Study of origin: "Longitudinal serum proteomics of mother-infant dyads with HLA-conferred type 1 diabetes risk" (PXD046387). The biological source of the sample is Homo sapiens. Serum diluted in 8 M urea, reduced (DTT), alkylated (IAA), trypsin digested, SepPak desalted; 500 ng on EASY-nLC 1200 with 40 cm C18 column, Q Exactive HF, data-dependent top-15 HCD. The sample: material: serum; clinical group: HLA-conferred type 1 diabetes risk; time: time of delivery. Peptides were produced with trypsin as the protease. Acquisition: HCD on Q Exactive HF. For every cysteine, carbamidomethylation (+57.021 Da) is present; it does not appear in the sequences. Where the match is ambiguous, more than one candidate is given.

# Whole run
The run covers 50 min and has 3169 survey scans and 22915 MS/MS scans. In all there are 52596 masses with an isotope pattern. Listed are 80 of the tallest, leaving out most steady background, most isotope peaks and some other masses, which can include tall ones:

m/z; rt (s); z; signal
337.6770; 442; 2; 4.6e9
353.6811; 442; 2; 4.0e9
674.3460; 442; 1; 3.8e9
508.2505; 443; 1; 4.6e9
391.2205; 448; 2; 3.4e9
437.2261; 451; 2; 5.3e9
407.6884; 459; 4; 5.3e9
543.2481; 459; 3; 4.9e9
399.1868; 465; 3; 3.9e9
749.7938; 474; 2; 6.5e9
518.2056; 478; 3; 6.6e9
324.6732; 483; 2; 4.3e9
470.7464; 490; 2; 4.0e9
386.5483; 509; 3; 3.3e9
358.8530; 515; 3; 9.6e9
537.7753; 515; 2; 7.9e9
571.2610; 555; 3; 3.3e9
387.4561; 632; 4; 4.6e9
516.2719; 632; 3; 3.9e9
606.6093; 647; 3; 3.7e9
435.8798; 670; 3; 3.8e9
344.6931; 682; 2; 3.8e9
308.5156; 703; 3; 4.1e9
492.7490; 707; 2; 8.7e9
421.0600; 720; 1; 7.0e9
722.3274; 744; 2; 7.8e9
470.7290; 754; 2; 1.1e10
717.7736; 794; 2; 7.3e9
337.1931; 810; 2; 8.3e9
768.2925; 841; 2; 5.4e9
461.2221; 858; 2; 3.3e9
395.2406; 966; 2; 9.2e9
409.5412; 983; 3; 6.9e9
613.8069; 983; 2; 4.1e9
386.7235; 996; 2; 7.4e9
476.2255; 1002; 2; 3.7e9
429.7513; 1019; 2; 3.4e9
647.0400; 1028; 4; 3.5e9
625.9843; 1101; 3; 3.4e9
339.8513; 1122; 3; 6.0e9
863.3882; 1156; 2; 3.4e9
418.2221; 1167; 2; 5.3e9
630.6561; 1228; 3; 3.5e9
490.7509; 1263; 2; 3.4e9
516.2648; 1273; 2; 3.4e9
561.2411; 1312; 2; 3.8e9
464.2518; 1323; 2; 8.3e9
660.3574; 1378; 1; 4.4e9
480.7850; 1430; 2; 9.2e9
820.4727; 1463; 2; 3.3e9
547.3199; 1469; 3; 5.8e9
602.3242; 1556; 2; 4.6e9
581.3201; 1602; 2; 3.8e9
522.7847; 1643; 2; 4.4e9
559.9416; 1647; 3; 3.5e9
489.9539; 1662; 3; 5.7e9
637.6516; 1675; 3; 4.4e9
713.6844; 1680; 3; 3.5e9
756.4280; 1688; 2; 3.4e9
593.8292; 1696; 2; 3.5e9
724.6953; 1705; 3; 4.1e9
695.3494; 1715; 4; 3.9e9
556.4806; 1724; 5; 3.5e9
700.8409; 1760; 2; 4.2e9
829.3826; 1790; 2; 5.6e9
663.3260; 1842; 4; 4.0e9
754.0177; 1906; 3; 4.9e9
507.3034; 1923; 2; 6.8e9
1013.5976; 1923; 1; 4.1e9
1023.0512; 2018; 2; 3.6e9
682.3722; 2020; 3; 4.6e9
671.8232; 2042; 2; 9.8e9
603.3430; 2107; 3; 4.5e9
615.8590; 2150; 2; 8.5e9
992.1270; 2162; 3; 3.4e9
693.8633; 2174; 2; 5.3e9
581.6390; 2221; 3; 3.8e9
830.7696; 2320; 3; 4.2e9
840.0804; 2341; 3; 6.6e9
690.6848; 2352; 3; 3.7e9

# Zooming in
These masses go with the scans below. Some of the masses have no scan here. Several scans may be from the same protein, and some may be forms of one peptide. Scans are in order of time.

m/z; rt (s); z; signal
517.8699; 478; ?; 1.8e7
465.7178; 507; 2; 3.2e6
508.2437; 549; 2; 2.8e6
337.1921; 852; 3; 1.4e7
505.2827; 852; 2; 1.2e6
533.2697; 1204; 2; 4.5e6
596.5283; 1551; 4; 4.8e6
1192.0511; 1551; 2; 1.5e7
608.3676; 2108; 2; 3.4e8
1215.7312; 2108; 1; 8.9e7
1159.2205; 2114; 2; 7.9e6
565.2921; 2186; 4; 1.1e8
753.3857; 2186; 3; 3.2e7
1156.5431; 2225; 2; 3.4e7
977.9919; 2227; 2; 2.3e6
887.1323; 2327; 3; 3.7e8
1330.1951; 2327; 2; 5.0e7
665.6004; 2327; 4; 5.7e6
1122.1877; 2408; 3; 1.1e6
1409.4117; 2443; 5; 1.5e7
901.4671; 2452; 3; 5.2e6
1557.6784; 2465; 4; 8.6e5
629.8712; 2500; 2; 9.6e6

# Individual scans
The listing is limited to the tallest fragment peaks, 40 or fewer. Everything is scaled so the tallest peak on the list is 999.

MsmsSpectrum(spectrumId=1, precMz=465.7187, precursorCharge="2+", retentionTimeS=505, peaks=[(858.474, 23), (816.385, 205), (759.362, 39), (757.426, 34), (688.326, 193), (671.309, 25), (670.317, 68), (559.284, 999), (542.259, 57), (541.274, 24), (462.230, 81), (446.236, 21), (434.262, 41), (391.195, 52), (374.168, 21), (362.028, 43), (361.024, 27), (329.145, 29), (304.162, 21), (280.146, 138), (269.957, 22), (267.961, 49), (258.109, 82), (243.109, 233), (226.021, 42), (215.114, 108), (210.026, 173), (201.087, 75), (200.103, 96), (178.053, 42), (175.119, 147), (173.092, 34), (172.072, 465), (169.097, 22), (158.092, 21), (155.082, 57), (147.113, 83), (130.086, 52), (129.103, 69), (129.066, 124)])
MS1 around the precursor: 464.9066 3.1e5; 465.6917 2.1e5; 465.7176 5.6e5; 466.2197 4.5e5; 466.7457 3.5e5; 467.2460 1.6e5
Top hit: (carb)-AGAEPASER
Confidence in the match: very likely
Could also be: none close
Protein: Isoform LMW of Kininogen-1 (KNG1, P01042-2) (or a close relative)
Fragment ions:
| m/z | ion |
|---|---|
| 129.066 | int GA |
| 158.092 | y1-NH3 |
| 169.097 | int PA |
| 172.072 | b2 |
| 173.092 | int AE-CO |
| 175.119 | y1 |
| 201.087 | int AE |
| 215.114 | a3 |
| 243.109 | b3 |
| 258.109 | int GAE |
| 280.146 | y5++ |
| 304.162 | y2 |
| 374.168 | y3-NH3 |
| 391.195 | y3 |
| 462.230 | y4 |
| 541.274 | y5-H2O |
| 542.259 | y5-NH3 |
| 559.284 | y5 |
| 670.317 | y6-H2O |
| 688.326 | y6 |
| 759.362 | y7 |
| 816.385 | y8 |

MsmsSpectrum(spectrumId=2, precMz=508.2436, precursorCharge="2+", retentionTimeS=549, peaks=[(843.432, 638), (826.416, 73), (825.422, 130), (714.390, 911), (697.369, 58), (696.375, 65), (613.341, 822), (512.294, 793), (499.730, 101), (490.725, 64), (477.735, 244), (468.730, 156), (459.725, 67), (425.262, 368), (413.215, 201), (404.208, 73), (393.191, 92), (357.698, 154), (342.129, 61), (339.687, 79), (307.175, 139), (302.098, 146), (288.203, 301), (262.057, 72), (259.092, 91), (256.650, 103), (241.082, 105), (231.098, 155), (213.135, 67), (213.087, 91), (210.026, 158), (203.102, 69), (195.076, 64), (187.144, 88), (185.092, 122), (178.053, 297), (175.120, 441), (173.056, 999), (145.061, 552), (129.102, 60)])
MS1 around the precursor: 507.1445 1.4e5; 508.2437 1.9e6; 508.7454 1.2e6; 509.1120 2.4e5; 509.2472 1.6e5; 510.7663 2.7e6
Top hit: (carb)-EETTSHLR
Confidence in the match: very likely
Could also be: none close
Protein: Isoform LMW of Kininogen-1 (KNG1, P01042-2) (or a close relative)
Fragment ions:
| m/z | ion |
|---|---|
| 145.061 | a1 |
| 173.056 | b1 |
| 175.120 | y1 |
| 185.092 | int TT-H2O |
| 203.102 | int TT |
| 213.087 | int ET-H2O |
| 231.098 | int ET |
| 256.650 | y4++ |
| 288.203 | y2 |
| 302.098 | b2 |
| 307.175 | y5++ |
| 357.698 | y6++ |
| 413.215 | y7-H2O++ |
| 425.262 | y3 |
| 499.730 | precursor-NH3++ |
| 512.294 | y4 |
| 613.341 | y5 |
| 696.375 | y6-H2O |
| 697.369 | y6-NH3 |
| 714.390 | y6 |
| 825.422 | y7-H2O |
| 843.432 | y7 |

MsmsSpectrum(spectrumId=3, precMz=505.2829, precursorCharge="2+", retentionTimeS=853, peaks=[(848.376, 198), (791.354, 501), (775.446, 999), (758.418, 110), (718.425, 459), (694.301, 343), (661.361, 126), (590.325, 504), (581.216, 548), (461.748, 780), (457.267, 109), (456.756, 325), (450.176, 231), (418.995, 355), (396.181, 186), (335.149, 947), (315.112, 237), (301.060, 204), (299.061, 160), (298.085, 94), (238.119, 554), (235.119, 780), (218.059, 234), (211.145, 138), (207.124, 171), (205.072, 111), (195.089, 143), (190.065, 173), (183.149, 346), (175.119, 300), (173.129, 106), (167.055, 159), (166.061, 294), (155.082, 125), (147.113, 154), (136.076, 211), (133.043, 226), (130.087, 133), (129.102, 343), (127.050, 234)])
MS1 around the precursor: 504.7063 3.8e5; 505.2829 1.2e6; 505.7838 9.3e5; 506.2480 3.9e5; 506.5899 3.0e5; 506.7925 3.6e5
Top hit: PHGPGLIYR
Confidence in the match: near certain
Could also be: none close
Protein: Alpha-2-HS-glycoprotein (AHSG, P02765)
Fragment ions:
| m/z | ion |
|---|---|
| 136.076 | Y immonium |
| 175.119 | y1 |
| 207.124 | a2 |
| 235.119 | b2 |
| 456.756 | y8++ |
| 718.425 | y6 |
| 758.418 | y7-NH3 |
| 775.446 | y7 |

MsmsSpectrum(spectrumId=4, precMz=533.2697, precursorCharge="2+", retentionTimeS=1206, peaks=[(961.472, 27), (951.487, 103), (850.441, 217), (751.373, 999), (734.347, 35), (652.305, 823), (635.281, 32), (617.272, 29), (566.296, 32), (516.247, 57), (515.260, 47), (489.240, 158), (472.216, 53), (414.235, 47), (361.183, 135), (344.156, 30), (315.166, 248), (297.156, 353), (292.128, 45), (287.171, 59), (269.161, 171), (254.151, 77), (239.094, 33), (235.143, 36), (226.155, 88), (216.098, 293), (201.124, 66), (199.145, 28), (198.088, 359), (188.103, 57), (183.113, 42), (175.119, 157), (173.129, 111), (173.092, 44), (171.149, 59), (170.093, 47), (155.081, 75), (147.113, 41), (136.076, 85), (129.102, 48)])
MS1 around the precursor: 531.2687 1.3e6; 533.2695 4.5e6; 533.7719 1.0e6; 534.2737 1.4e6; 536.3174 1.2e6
Top hit: (carb)-ATVVYQGER
Confidence in the match: very likely
Could also be: none close
Protein: Beta-2-glycoprotein 1 (APOH, P02749)
Fragment ions:
| m/z | ion |
|---|---|
| 136.076 | Y immonium |
| 171.149 | int VV-CO |
| 173.129 | int TV-CO |
| 175.119 | y1 |
| 183.113 | int TV-H2O |
| 188.103 | a2 |
| 198.088 | b2-H2O |
| 199.145 | int VV |
| 201.124 | int TV |
| 216.098 | b2 |
| 287.171 | a3 |
| 292.128 | int YQ |
| 297.156 | b3-H2O |
| 315.166 | b3 |
| 344.156 | y3-NH3 |
| 361.183 | y3 |
| 414.235 | b4 |
| 472.216 | y4-NH3 |
| 489.240 | y4 |
| 635.281 | y5-NH3 |
| 652.305 | y5 |
| 734.347 | y6-NH3 |
| 751.373 | y6 |
| 850.441 | y7 |
| 951.487 | y8 |

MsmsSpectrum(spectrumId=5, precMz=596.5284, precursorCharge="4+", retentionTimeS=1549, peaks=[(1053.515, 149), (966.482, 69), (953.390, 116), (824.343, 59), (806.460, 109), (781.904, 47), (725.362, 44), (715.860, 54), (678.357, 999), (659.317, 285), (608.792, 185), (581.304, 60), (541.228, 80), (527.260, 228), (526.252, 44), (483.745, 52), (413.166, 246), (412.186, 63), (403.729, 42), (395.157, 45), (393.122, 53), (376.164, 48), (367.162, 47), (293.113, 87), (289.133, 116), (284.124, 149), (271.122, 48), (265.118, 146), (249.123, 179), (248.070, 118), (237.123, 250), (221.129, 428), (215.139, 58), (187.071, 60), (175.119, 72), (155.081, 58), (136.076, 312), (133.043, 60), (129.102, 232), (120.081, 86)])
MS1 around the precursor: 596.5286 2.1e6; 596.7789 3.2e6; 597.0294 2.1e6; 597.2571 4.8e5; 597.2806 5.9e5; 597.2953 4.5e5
Top hit: TFYEPGEEITYSCKPGYVSR
Confidence in the match: near certain
Could also be: none close
Protein: Beta-2-glycoprotein 1 (APOH, P02749)
Fragment ions:
| m/z | ion |
|---|---|
| 120.081 | F immonium |
| 133.043 | C(cam) immonium |
| 136.076 | Y immonium |
| 155.081 | int PG |
| 175.119 | y1 |
| 187.071 | int GE |
| 215.139 | int IT |
| 221.129 | a2 |
| 237.123 | int TY-CO |
| 248.070 | int SC |
| 249.123 | b2 |
| 265.118 | int TY |
| 284.124 | int EPG |
| 289.133 | int CK |
| 293.113 | int YE |
| 376.164 | int SCK |
| 403.729 | y7++ |
| 412.186 | b3 |
| 413.166 | int EPGE |
| 483.745 | y8++ |
| 526.252 | int PGEEI |
| 527.260 | y9++ |
| 541.228 | b4 |
| 581.304 | y5 |
| 608.792 | y10++ |
| 659.317 | y11++ |
| 678.357 | y6 |
| 715.860 | y12++ |
| 824.343 | b7 |
| 953.390 | b8 |
| 966.482 | y8 |
| 1053.515 | y9 |

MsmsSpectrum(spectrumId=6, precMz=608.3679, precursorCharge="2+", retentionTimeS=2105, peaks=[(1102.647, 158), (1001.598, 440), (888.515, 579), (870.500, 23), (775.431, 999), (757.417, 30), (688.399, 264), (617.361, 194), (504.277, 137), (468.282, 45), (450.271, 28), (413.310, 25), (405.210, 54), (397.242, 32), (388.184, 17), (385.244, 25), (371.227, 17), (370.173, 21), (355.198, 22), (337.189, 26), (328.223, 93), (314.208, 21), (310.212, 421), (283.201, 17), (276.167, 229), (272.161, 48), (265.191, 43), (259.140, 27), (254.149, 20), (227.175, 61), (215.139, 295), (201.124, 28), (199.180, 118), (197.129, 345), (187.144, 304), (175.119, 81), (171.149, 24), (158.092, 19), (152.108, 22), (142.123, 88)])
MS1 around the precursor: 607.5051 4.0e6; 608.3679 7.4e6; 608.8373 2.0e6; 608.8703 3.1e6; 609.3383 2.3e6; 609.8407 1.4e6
Top hit: ITLLSALVETR
Confidence in the match: near certain
Could also be: none close
Protein: Alpha-1-antichymotrypsin (SERPINA3, P01011)
Fragment ions:
| m/z | ion |
|---|---|
| 158.092 | y1-NH3 |
| 175.119 | y1 |
| 187.144 | a2 |
| 197.129 | b2-H2O |
| 199.180 | int LL-CO |
| 201.124 | int LS |
| 215.139 | b2 |
| 227.175 | int LL |
| 254.149 | int LSA-H2O |
| 259.140 | y2-NH3 |
| 272.161 | int LSA |
| 276.167 | y2 |
| 310.212 | b3-H2O |
| 314.208 | int LLS |
| 328.223 | b3 |
| 371.227 | int SALV |
| 385.244 | int LLSA |
| 388.184 | y3-NH3 |
| 405.210 | y3 |
| 504.277 | y4 |
| 617.361 | y5 |
| 688.399 | y6 |
| 757.417 | y7-H2O |
| 775.431 | y7 |
| 870.500 | y8-H2O |
| 888.515 | y8 |
| 1001.598 | y9 |
| 1102.647 | y10 |

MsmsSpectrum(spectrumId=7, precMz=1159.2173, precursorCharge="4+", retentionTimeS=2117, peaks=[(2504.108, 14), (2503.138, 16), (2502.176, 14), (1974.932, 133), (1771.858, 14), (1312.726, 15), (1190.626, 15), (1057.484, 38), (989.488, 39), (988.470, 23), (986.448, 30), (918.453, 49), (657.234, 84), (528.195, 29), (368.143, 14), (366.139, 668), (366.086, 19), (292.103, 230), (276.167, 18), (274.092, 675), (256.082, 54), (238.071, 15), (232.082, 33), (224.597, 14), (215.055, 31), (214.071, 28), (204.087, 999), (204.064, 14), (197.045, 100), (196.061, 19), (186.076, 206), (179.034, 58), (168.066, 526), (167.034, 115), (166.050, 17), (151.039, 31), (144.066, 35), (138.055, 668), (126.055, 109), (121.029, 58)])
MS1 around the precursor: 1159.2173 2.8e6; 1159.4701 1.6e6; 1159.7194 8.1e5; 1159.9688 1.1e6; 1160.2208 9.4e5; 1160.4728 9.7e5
Top hit: VCQDCPLLAPLN(HexNAc5Hex6NeuAc3)DTR with an M+1 precursor
Confidence in the match: very likely
Could also be: none close
Protein: Alpha-2-HS-glycoprotein (AHSG, P02765)
Fragment ions:
| m/z | ion |
|---|---|
| 138.055 | HexNAc fragment |
| 144.066 | HexNAc fragment |
| 168.066 | HexNAc-2H2O |
| 186.076 | HexNAc-H2O |
| 204.087 | HexNAc |
| 274.092 | NeuAc-H2O |
| 276.167 | y2 |
| 292.103 | NeuAc |
| 366.139 | HexHexNAc |
| 528.195 | Hex2HexNAc |
| 657.234 | HexHexNAcNeuAc |
| 986.448 | b8 |
| 1057.484 | b9 |
| 1771.858 | Y0 |
| 1974.932 | Y1 |

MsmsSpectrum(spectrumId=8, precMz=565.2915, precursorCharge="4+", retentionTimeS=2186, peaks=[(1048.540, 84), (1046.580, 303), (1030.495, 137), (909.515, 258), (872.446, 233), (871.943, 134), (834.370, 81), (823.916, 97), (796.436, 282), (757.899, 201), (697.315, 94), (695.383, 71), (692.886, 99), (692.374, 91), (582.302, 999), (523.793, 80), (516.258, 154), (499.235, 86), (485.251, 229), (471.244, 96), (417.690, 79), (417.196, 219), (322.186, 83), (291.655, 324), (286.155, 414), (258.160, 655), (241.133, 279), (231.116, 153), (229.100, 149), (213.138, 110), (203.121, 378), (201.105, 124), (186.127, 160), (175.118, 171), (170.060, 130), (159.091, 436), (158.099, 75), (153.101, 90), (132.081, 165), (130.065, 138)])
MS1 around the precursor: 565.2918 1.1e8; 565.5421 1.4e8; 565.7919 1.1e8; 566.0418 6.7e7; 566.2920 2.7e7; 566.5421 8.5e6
Top hit: WVMVPMMSLHHLTIPYFR
Confidence in the match: near certain
Could also be: none close
Protein: Alpha-1-antichymotrypsin (SERPINA3, P01011)
Fragment ions:
| m/z | ion |
|---|---|
| 159.091 | W immonium |
| 175.118 | y1 |
| 201.105 | int PM-CO |
| 203.121 | int VM-CO |
| 229.100 | int PM |
| 231.116 | int VM |
| 258.160 | a2 |
| 286.155 | b2 |
| 291.655 | y4++ |
| 322.186 | y2 |
| 417.196 | b3 |
| 485.251 | y3 |
| 516.258 | b4 |
| 523.793 | y8++ |
| 582.302 | y4 |
| 692.374 | y11++ |
| 695.383 | y5 |
| 697.315 | int PMMSLH |
| 757.899 | y12++ |
| 796.436 | y6 |
| 871.943 | y14++ |
| 872.446 | y14++ isotope |
| 909.515 | y7 |
| 1046.580 | y8 |

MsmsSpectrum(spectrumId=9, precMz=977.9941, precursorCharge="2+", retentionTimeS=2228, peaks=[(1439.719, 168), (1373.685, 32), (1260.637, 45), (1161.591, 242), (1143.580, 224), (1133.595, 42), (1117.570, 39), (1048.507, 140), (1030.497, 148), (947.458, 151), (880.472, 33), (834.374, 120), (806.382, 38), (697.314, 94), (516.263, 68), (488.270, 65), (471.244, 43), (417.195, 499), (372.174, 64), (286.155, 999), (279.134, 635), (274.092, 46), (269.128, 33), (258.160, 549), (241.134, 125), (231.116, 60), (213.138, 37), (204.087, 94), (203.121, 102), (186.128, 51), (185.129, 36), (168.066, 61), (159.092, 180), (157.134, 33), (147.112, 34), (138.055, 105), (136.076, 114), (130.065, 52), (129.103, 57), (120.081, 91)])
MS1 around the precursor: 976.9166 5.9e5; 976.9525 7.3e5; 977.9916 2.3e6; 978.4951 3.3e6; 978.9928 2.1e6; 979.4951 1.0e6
Top hit: WVMVPMMSLHHLTIPY
Confidence in the match: long shot
Could also be: none close
Protein: Alpha-1-antichymotrypsin (SERPINA3, P01011), if the peptide is right
Fragment ions:
| m/z | ion |
|---|---|
| 136.076 | Y immonium |
| 159.092 | W immonium |
| 203.121 | int VM-CO |
| 231.116 | int VM |
| 258.160 | a2 |
| 279.134 | y2 |
| 286.155 | b2 |
| 417.195 | b3 |
| 488.270 | y8-H2O++ |
| 516.263 | b4 |
| 697.314 | int PMMSLH |
| 880.472 | y7 |
| 1439.719 | y12 |

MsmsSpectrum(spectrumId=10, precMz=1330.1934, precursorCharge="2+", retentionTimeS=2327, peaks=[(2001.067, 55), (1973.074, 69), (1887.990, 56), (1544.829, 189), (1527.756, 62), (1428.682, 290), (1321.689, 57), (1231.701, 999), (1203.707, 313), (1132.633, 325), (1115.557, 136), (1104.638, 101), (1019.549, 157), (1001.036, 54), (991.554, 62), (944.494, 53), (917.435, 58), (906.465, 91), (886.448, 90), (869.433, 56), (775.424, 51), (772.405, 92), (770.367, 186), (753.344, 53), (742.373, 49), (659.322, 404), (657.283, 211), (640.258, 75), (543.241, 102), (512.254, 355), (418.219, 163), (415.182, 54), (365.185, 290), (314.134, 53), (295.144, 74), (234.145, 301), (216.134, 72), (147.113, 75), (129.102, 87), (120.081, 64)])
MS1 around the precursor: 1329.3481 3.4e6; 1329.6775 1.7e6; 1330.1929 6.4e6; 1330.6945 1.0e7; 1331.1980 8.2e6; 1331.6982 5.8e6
Top hit: FNRPFLMIIVPTDTQNIFFMSK
Confidence in the match: near certain
Could also be: none close
Protein: Alpha-1-antichymotrypsin (SERPINA3, P01011)
Fragment ions:
| m/z | ion |
|---|---|
| 120.081 | F immonium |
| 129.102 | y1-H2O |
| 147.113 | y1 |
| 216.134 | y2-H2O |
| 234.145 | y2 |
| 295.144 | int FF |
| 314.134 | int PTD |
| 365.185 | y3 |
| 415.182 | int PTDT |
| 418.219 | b3 |
| 512.254 | y4 |
| 543.241 | int PTDTQ |
| 657.283 | int PTDTQN |
| 659.322 | y5 |
| 772.405 | y6 |
| 775.424 | b6 |
| 886.448 | y7 |
| 906.465 | b7 |
| 944.494 | b16++ |
| 991.554 | a8 |
| 1001.036 | b17++ |
| 1019.549 | b8 |
| 1104.638 | a9 |
| 1115.557 | y9 |
| 1132.633 | b9 |
| 1203.707 | a10 |
| 1231.701 | b10 |
| 1321.689 | precursor-NH3++ |
| 1428.682 | y12 |
| 1527.756 | y13 |
| 1544.829 | b13 |
| 1887.990 | b16 |
| 1973.074 | a17 |
| 2001.067 | b17 |

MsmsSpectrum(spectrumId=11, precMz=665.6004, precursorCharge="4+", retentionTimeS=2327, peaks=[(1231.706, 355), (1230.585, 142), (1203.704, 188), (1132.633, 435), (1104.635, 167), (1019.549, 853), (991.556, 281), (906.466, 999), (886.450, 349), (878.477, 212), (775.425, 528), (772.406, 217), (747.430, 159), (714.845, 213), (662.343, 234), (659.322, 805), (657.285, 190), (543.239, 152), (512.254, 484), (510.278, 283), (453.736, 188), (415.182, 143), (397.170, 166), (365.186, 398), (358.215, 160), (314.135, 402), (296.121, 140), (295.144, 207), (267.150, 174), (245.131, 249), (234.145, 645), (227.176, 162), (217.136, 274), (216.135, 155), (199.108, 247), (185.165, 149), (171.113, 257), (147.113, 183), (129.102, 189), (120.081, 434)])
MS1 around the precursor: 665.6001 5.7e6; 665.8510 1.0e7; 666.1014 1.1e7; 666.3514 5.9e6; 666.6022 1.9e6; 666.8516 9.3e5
The same neutral mass as scan 10, at another charge and at about the same time. The peaks in common include scan 10's b10, y1, y2, y3, y4, y5, y6 and y7.
Top hit: FNRPFLMIIVPTDTQNIFFMSK
Confidence in the match: near certain
Could also be: none close
Protein: Alpha-1-antichymotrypsin (SERPINA3, P01011)
Fragment ions:
| m/z | ion |
|---|---|
| 120.081 | F immonium |
| 129.102 | y1-H2O |
| 147.113 | y1 |
| 171.113 | int PT-CO |
| 199.108 | int PT |
| 216.135 | y2-H2O |
| 217.136 | int PF-CO |
| 227.176 | int II |
| 234.145 | y2 |
| 245.131 | int PF |
| 267.150 | int FF-CO |
| 295.144 | int FF |
| 314.135 | int PTD |
| 358.215 | int PFL |
| 365.186 | y3 |
| 415.182 | int PTDT |
| 453.736 | b7++ |
| 510.278 | b8++ |
| 512.254 | y4 |
| 543.239 | int PTDTQ |
| 657.285 | int PTDTQN |
| 659.322 | y5 |
| 662.343 | b5 |
| 714.845 | y12++ |
| 747.430 | a6 |
| 772.406 | y6 |
| 775.425 | b6 |
| 878.477 | a7 |
| 886.450 | y7 |
| 906.466 | b7 |
| 991.556 | a8 |
| 1019.549 | b8 |
| 1104.635 | a9 |
| 1132.633 | b9 |
| 1203.704 | a10 |
| 1230.585 | y10 |
| 1231.706 | b10 |

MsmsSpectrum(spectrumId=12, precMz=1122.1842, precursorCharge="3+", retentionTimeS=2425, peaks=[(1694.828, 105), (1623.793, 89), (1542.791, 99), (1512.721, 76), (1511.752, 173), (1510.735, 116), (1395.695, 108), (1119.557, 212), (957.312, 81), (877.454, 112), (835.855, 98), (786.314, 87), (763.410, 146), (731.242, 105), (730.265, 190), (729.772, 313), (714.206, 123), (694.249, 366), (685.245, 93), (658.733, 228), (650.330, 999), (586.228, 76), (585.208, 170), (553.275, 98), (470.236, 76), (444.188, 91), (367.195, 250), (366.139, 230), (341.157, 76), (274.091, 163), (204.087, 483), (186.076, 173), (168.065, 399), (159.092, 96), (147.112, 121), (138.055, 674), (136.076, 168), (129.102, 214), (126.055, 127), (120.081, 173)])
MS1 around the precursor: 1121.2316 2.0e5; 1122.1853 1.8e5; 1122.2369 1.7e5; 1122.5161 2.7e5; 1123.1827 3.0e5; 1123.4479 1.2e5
Top hit: QPN(deam)CDDPETEEAALVAIDYINQNLPWGYK
Confidence in the match: very likely
Could also be: none close
Protein: Alpha-2-HS-glycoprotein (AHSG, P02765)
Fragment ions:
| m/z | ion |
|---|---|
| 129.102 | y1-H2O |
| 136.076 | Y immonium |
| 147.112 | y1 |
| 159.092 | W immonium |
| 341.157 | int PWG |
| 367.195 | y3 |
| 470.236 | int INQN |
| 553.275 | y4 |
| 650.330 | y5 |
| 714.206 | b6-NH3 |
| 731.242 | b6 |
| 763.410 | y6 |
| 877.454 | y7 |
| 957.312 | b8 |
| 1119.557 | y9 |
| 1395.695 | y11 |
| 1510.735 | y12 |
| 1511.752 | y12 isotope |
| 1512.721 | y26++ |
| 1623.793 | y13 |
| 1694.828 | y14 |

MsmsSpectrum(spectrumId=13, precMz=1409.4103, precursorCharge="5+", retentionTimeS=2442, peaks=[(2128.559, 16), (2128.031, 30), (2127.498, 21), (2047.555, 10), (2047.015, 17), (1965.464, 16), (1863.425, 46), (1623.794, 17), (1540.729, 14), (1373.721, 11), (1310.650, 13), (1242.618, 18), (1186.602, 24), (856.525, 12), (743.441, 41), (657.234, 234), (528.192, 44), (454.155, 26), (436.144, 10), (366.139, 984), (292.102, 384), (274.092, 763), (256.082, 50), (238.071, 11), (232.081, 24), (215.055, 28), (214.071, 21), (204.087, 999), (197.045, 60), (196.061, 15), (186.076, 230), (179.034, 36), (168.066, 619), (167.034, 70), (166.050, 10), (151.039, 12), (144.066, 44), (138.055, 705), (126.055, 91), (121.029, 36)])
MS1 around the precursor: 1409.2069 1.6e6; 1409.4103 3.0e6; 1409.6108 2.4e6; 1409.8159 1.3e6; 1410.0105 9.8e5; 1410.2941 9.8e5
Top hit: none found

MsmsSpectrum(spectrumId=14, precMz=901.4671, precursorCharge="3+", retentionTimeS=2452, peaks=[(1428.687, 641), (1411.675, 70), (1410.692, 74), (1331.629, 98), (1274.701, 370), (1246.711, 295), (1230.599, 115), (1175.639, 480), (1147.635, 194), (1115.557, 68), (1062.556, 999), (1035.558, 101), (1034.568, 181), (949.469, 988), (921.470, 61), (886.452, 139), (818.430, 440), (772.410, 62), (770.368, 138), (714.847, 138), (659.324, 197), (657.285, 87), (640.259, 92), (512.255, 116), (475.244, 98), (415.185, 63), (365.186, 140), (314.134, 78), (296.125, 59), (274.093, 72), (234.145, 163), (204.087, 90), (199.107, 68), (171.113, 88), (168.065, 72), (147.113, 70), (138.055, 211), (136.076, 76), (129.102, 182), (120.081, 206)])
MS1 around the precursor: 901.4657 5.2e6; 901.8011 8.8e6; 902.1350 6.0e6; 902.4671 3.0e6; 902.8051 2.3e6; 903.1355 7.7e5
Compared with scan 11, the neutral mass is about 43.01 Da heavier. Recurring here: scan 11's y1, y2, y3, y4, y5, y6, y7 and y12++. Moved by the same mass, divided by the ion's charge: that scan's b6 to 818.430, b7 to 949.469, b7++ to 475.244, b8 to 1062.556, b9 to 1175.639.
Top hit: (carb)-FNRPFLMIIVPTDTQNIFFMSK
Confidence in the match: likely
Could also be: none close
Protein: Alpha-1-antichymotrypsin (SERPINA3, P01011), if the peptide is right
Fragment ions:
| m/z | ion |
|---|---|
| 120.081 | F immonium |
| 129.102 | y1-H2O |
| 147.113 | y1 |
| 171.113 | int PT-CO |
| 199.107 | int PT |
| 234.145 | y2 |
| 296.125 | int PTD-H2O |
| 314.134 | int PTD |
| 365.186 | y3 |
| 415.185 | int PTDT |
| 475.244 | b7++ |
| 512.255 | y4 |
| 657.285 | int PTDTQN |
| 659.324 | y5 |
| 714.847 | y12++ |
| 772.410 | y6 |
| 818.430 | b6 |
| 886.452 | y7 |
| 949.469 | b7 |
| 1034.568 | a8 |
| 1062.556 | b8 |
| 1115.557 | y9 |
| 1175.639 | b9 |
| 1246.711 | a10 |
| 1274.701 | b10 |
| 1331.629 | y11 |
| 1428.687 | y12 |

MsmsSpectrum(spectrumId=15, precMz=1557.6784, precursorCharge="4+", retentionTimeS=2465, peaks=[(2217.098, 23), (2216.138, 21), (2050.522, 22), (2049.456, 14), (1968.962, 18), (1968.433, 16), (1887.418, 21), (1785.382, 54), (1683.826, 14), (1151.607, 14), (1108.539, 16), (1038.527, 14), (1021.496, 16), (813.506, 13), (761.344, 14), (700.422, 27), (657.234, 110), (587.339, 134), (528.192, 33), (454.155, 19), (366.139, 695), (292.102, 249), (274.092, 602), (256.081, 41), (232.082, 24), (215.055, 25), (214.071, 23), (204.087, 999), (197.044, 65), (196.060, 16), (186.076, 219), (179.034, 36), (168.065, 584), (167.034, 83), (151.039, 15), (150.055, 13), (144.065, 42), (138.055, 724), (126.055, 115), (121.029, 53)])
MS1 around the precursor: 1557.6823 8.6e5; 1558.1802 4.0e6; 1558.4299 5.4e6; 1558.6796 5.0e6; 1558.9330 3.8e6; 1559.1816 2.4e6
Top hit: unknown

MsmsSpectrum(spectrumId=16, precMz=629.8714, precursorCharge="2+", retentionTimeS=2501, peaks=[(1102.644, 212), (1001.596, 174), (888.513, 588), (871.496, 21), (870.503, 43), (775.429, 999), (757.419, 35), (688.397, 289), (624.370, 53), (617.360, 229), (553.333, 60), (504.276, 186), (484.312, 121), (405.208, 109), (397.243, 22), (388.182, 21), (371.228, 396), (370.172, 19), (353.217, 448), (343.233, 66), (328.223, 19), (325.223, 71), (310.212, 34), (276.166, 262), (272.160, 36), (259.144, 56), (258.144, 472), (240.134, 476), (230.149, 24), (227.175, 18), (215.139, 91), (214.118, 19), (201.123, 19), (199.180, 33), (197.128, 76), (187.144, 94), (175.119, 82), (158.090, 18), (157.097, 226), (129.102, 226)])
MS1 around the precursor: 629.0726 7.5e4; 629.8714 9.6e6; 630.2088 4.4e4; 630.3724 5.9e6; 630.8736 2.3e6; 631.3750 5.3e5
Against scan 6, the neutral mass is about 43.01 Da heavier. Shared peaks include that scan's y3, y4, y5, y6, y7, y8, y9 and y10. Moved by the same mass: that scan's b2 to 258.144, b3 to 371.228.
Top hit: (carb)-ITLLSALVETR
Confidence in the match: very likely
Could also be: none close
Protein: Alpha-1-antichymotrypsin (SERPINA3, P01011)
Fragment ions:
| m/z | ion |
|---|---|
| 129.102 | a1 |
| 157.097 | b1 |
| 158.090 | y1-NH3 |
| 175.119 | y1 |
| 187.144 | int TL-CO |
| 197.128 | int TL-H2O |
| 199.180 | int LL-CO |
| 201.123 | int LS |
| 215.139 | int TL |
| 227.175 | int LL |
| 230.149 | a2 |
| 240.134 | b2-H2O |
| 258.144 | b2 |
| 272.160 | int LSA |
| 276.166 | y2 |
| 310.212 | int TLL-H2O |
| 328.223 | int TLL |
| 343.233 | a3 |
| 353.217 | b3-H2O |
| 371.228 | b3 |
| 388.182 | y3-NH3 |
| 405.208 | y3 |
| 484.312 | b4 |
| 504.276 | y4 |
| 553.333 | b5-H2O |
| 617.360 | y5 |
| 624.370 | b6-H2O |
| 688.397 | y6 |
| 757.419 | y7-H2O |
| 775.429 | y7 |
| 870.503 | y8-H2O |
| 888.513 | y8 |
| 1001.596 | y9 |
| 1102.644 | y10 |

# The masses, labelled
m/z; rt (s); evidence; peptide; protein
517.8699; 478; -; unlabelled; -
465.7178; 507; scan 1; (carb)-AGAEPASER; KNG1 (or a close relative)
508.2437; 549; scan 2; (carb)-EETTSHLR; KNG1 (or a close relative)
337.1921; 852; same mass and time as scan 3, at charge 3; PHGPGLIYR; AHSG
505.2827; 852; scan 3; PHGPGLIYR; AHSG
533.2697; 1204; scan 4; (carb)-ATVVYQGER; APOH
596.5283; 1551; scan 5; TFYEPGEEITYSCKPGYVSR; APOH
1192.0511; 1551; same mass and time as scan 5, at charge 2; TFYEPGEEITYSCKPGYVSR; APOH
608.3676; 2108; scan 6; ITLLSALVETR; SERPINA3
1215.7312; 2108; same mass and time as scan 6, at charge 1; ITLLSALVETR; SERPINA3
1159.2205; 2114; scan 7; VCQDCPLLAPLN(HexNAc5Hex6NeuAc3)DTR with an M+1 precursor; AHSG
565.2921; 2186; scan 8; WVMVPMMSLHHLTIPYFR; SERPINA3
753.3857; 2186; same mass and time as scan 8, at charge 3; WVMVPMMSLHHLTIPYFR; SERPINA3
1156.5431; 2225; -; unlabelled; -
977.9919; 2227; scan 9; WVMVPMMSLHHLTIPY (only a guess); SERPINA3, if the peptide is right
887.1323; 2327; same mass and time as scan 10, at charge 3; FNRPFLMIIVPTDTQNIFFMSK; SERPINA3
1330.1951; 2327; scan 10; FNRPFLMIIVPTDTQNIFFMSK; SERPINA3
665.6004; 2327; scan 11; FNRPFLMIIVPTDTQNIFFMSK; SERPINA3
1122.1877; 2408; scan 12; QPN(deam)CDDPETEEAALVAIDYINQNLPWGYK; AHSG
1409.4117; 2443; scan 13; unlabelled; -
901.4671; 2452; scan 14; (carb)-FNRPFLMIIVPTDTQNIFFMSK (uncertain); SERPINA3, if the peptide is right
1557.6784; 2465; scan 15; unlabelled; -
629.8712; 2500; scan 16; (carb)-ITLLSALVETR; SERPINA3

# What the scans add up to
- Scans 1 and 2: 2 peptides of Isoform LMW of Kininogen-1 (KNG1, P01042-2). These scans cover residues 398-405 and 416-424 of its 427 residues. Each could also come from a close relative.
- Scans 3, 7 and 12: 3 peptides of Alpha-2-HS-glycoprotein (AHSG, P02765). These scans cover residues 20-57 and 145-159 of its 367 residues.
- Scans 4 and 5: 2 peptides of Beta-2-glycoprotein 1 (APOH, P02749). These scans cover residues 39-58 and 271-279 of its 345 residues.
- Scans 6, 8, 10, 11 and 16: 3 peptides of Alpha-1-antichymotrypsin (SERPINA3, P01011). These scans cover residues 238-255, 380-390 and 395-416 of its 423 residues. Scans 9 and 14 may belong here too.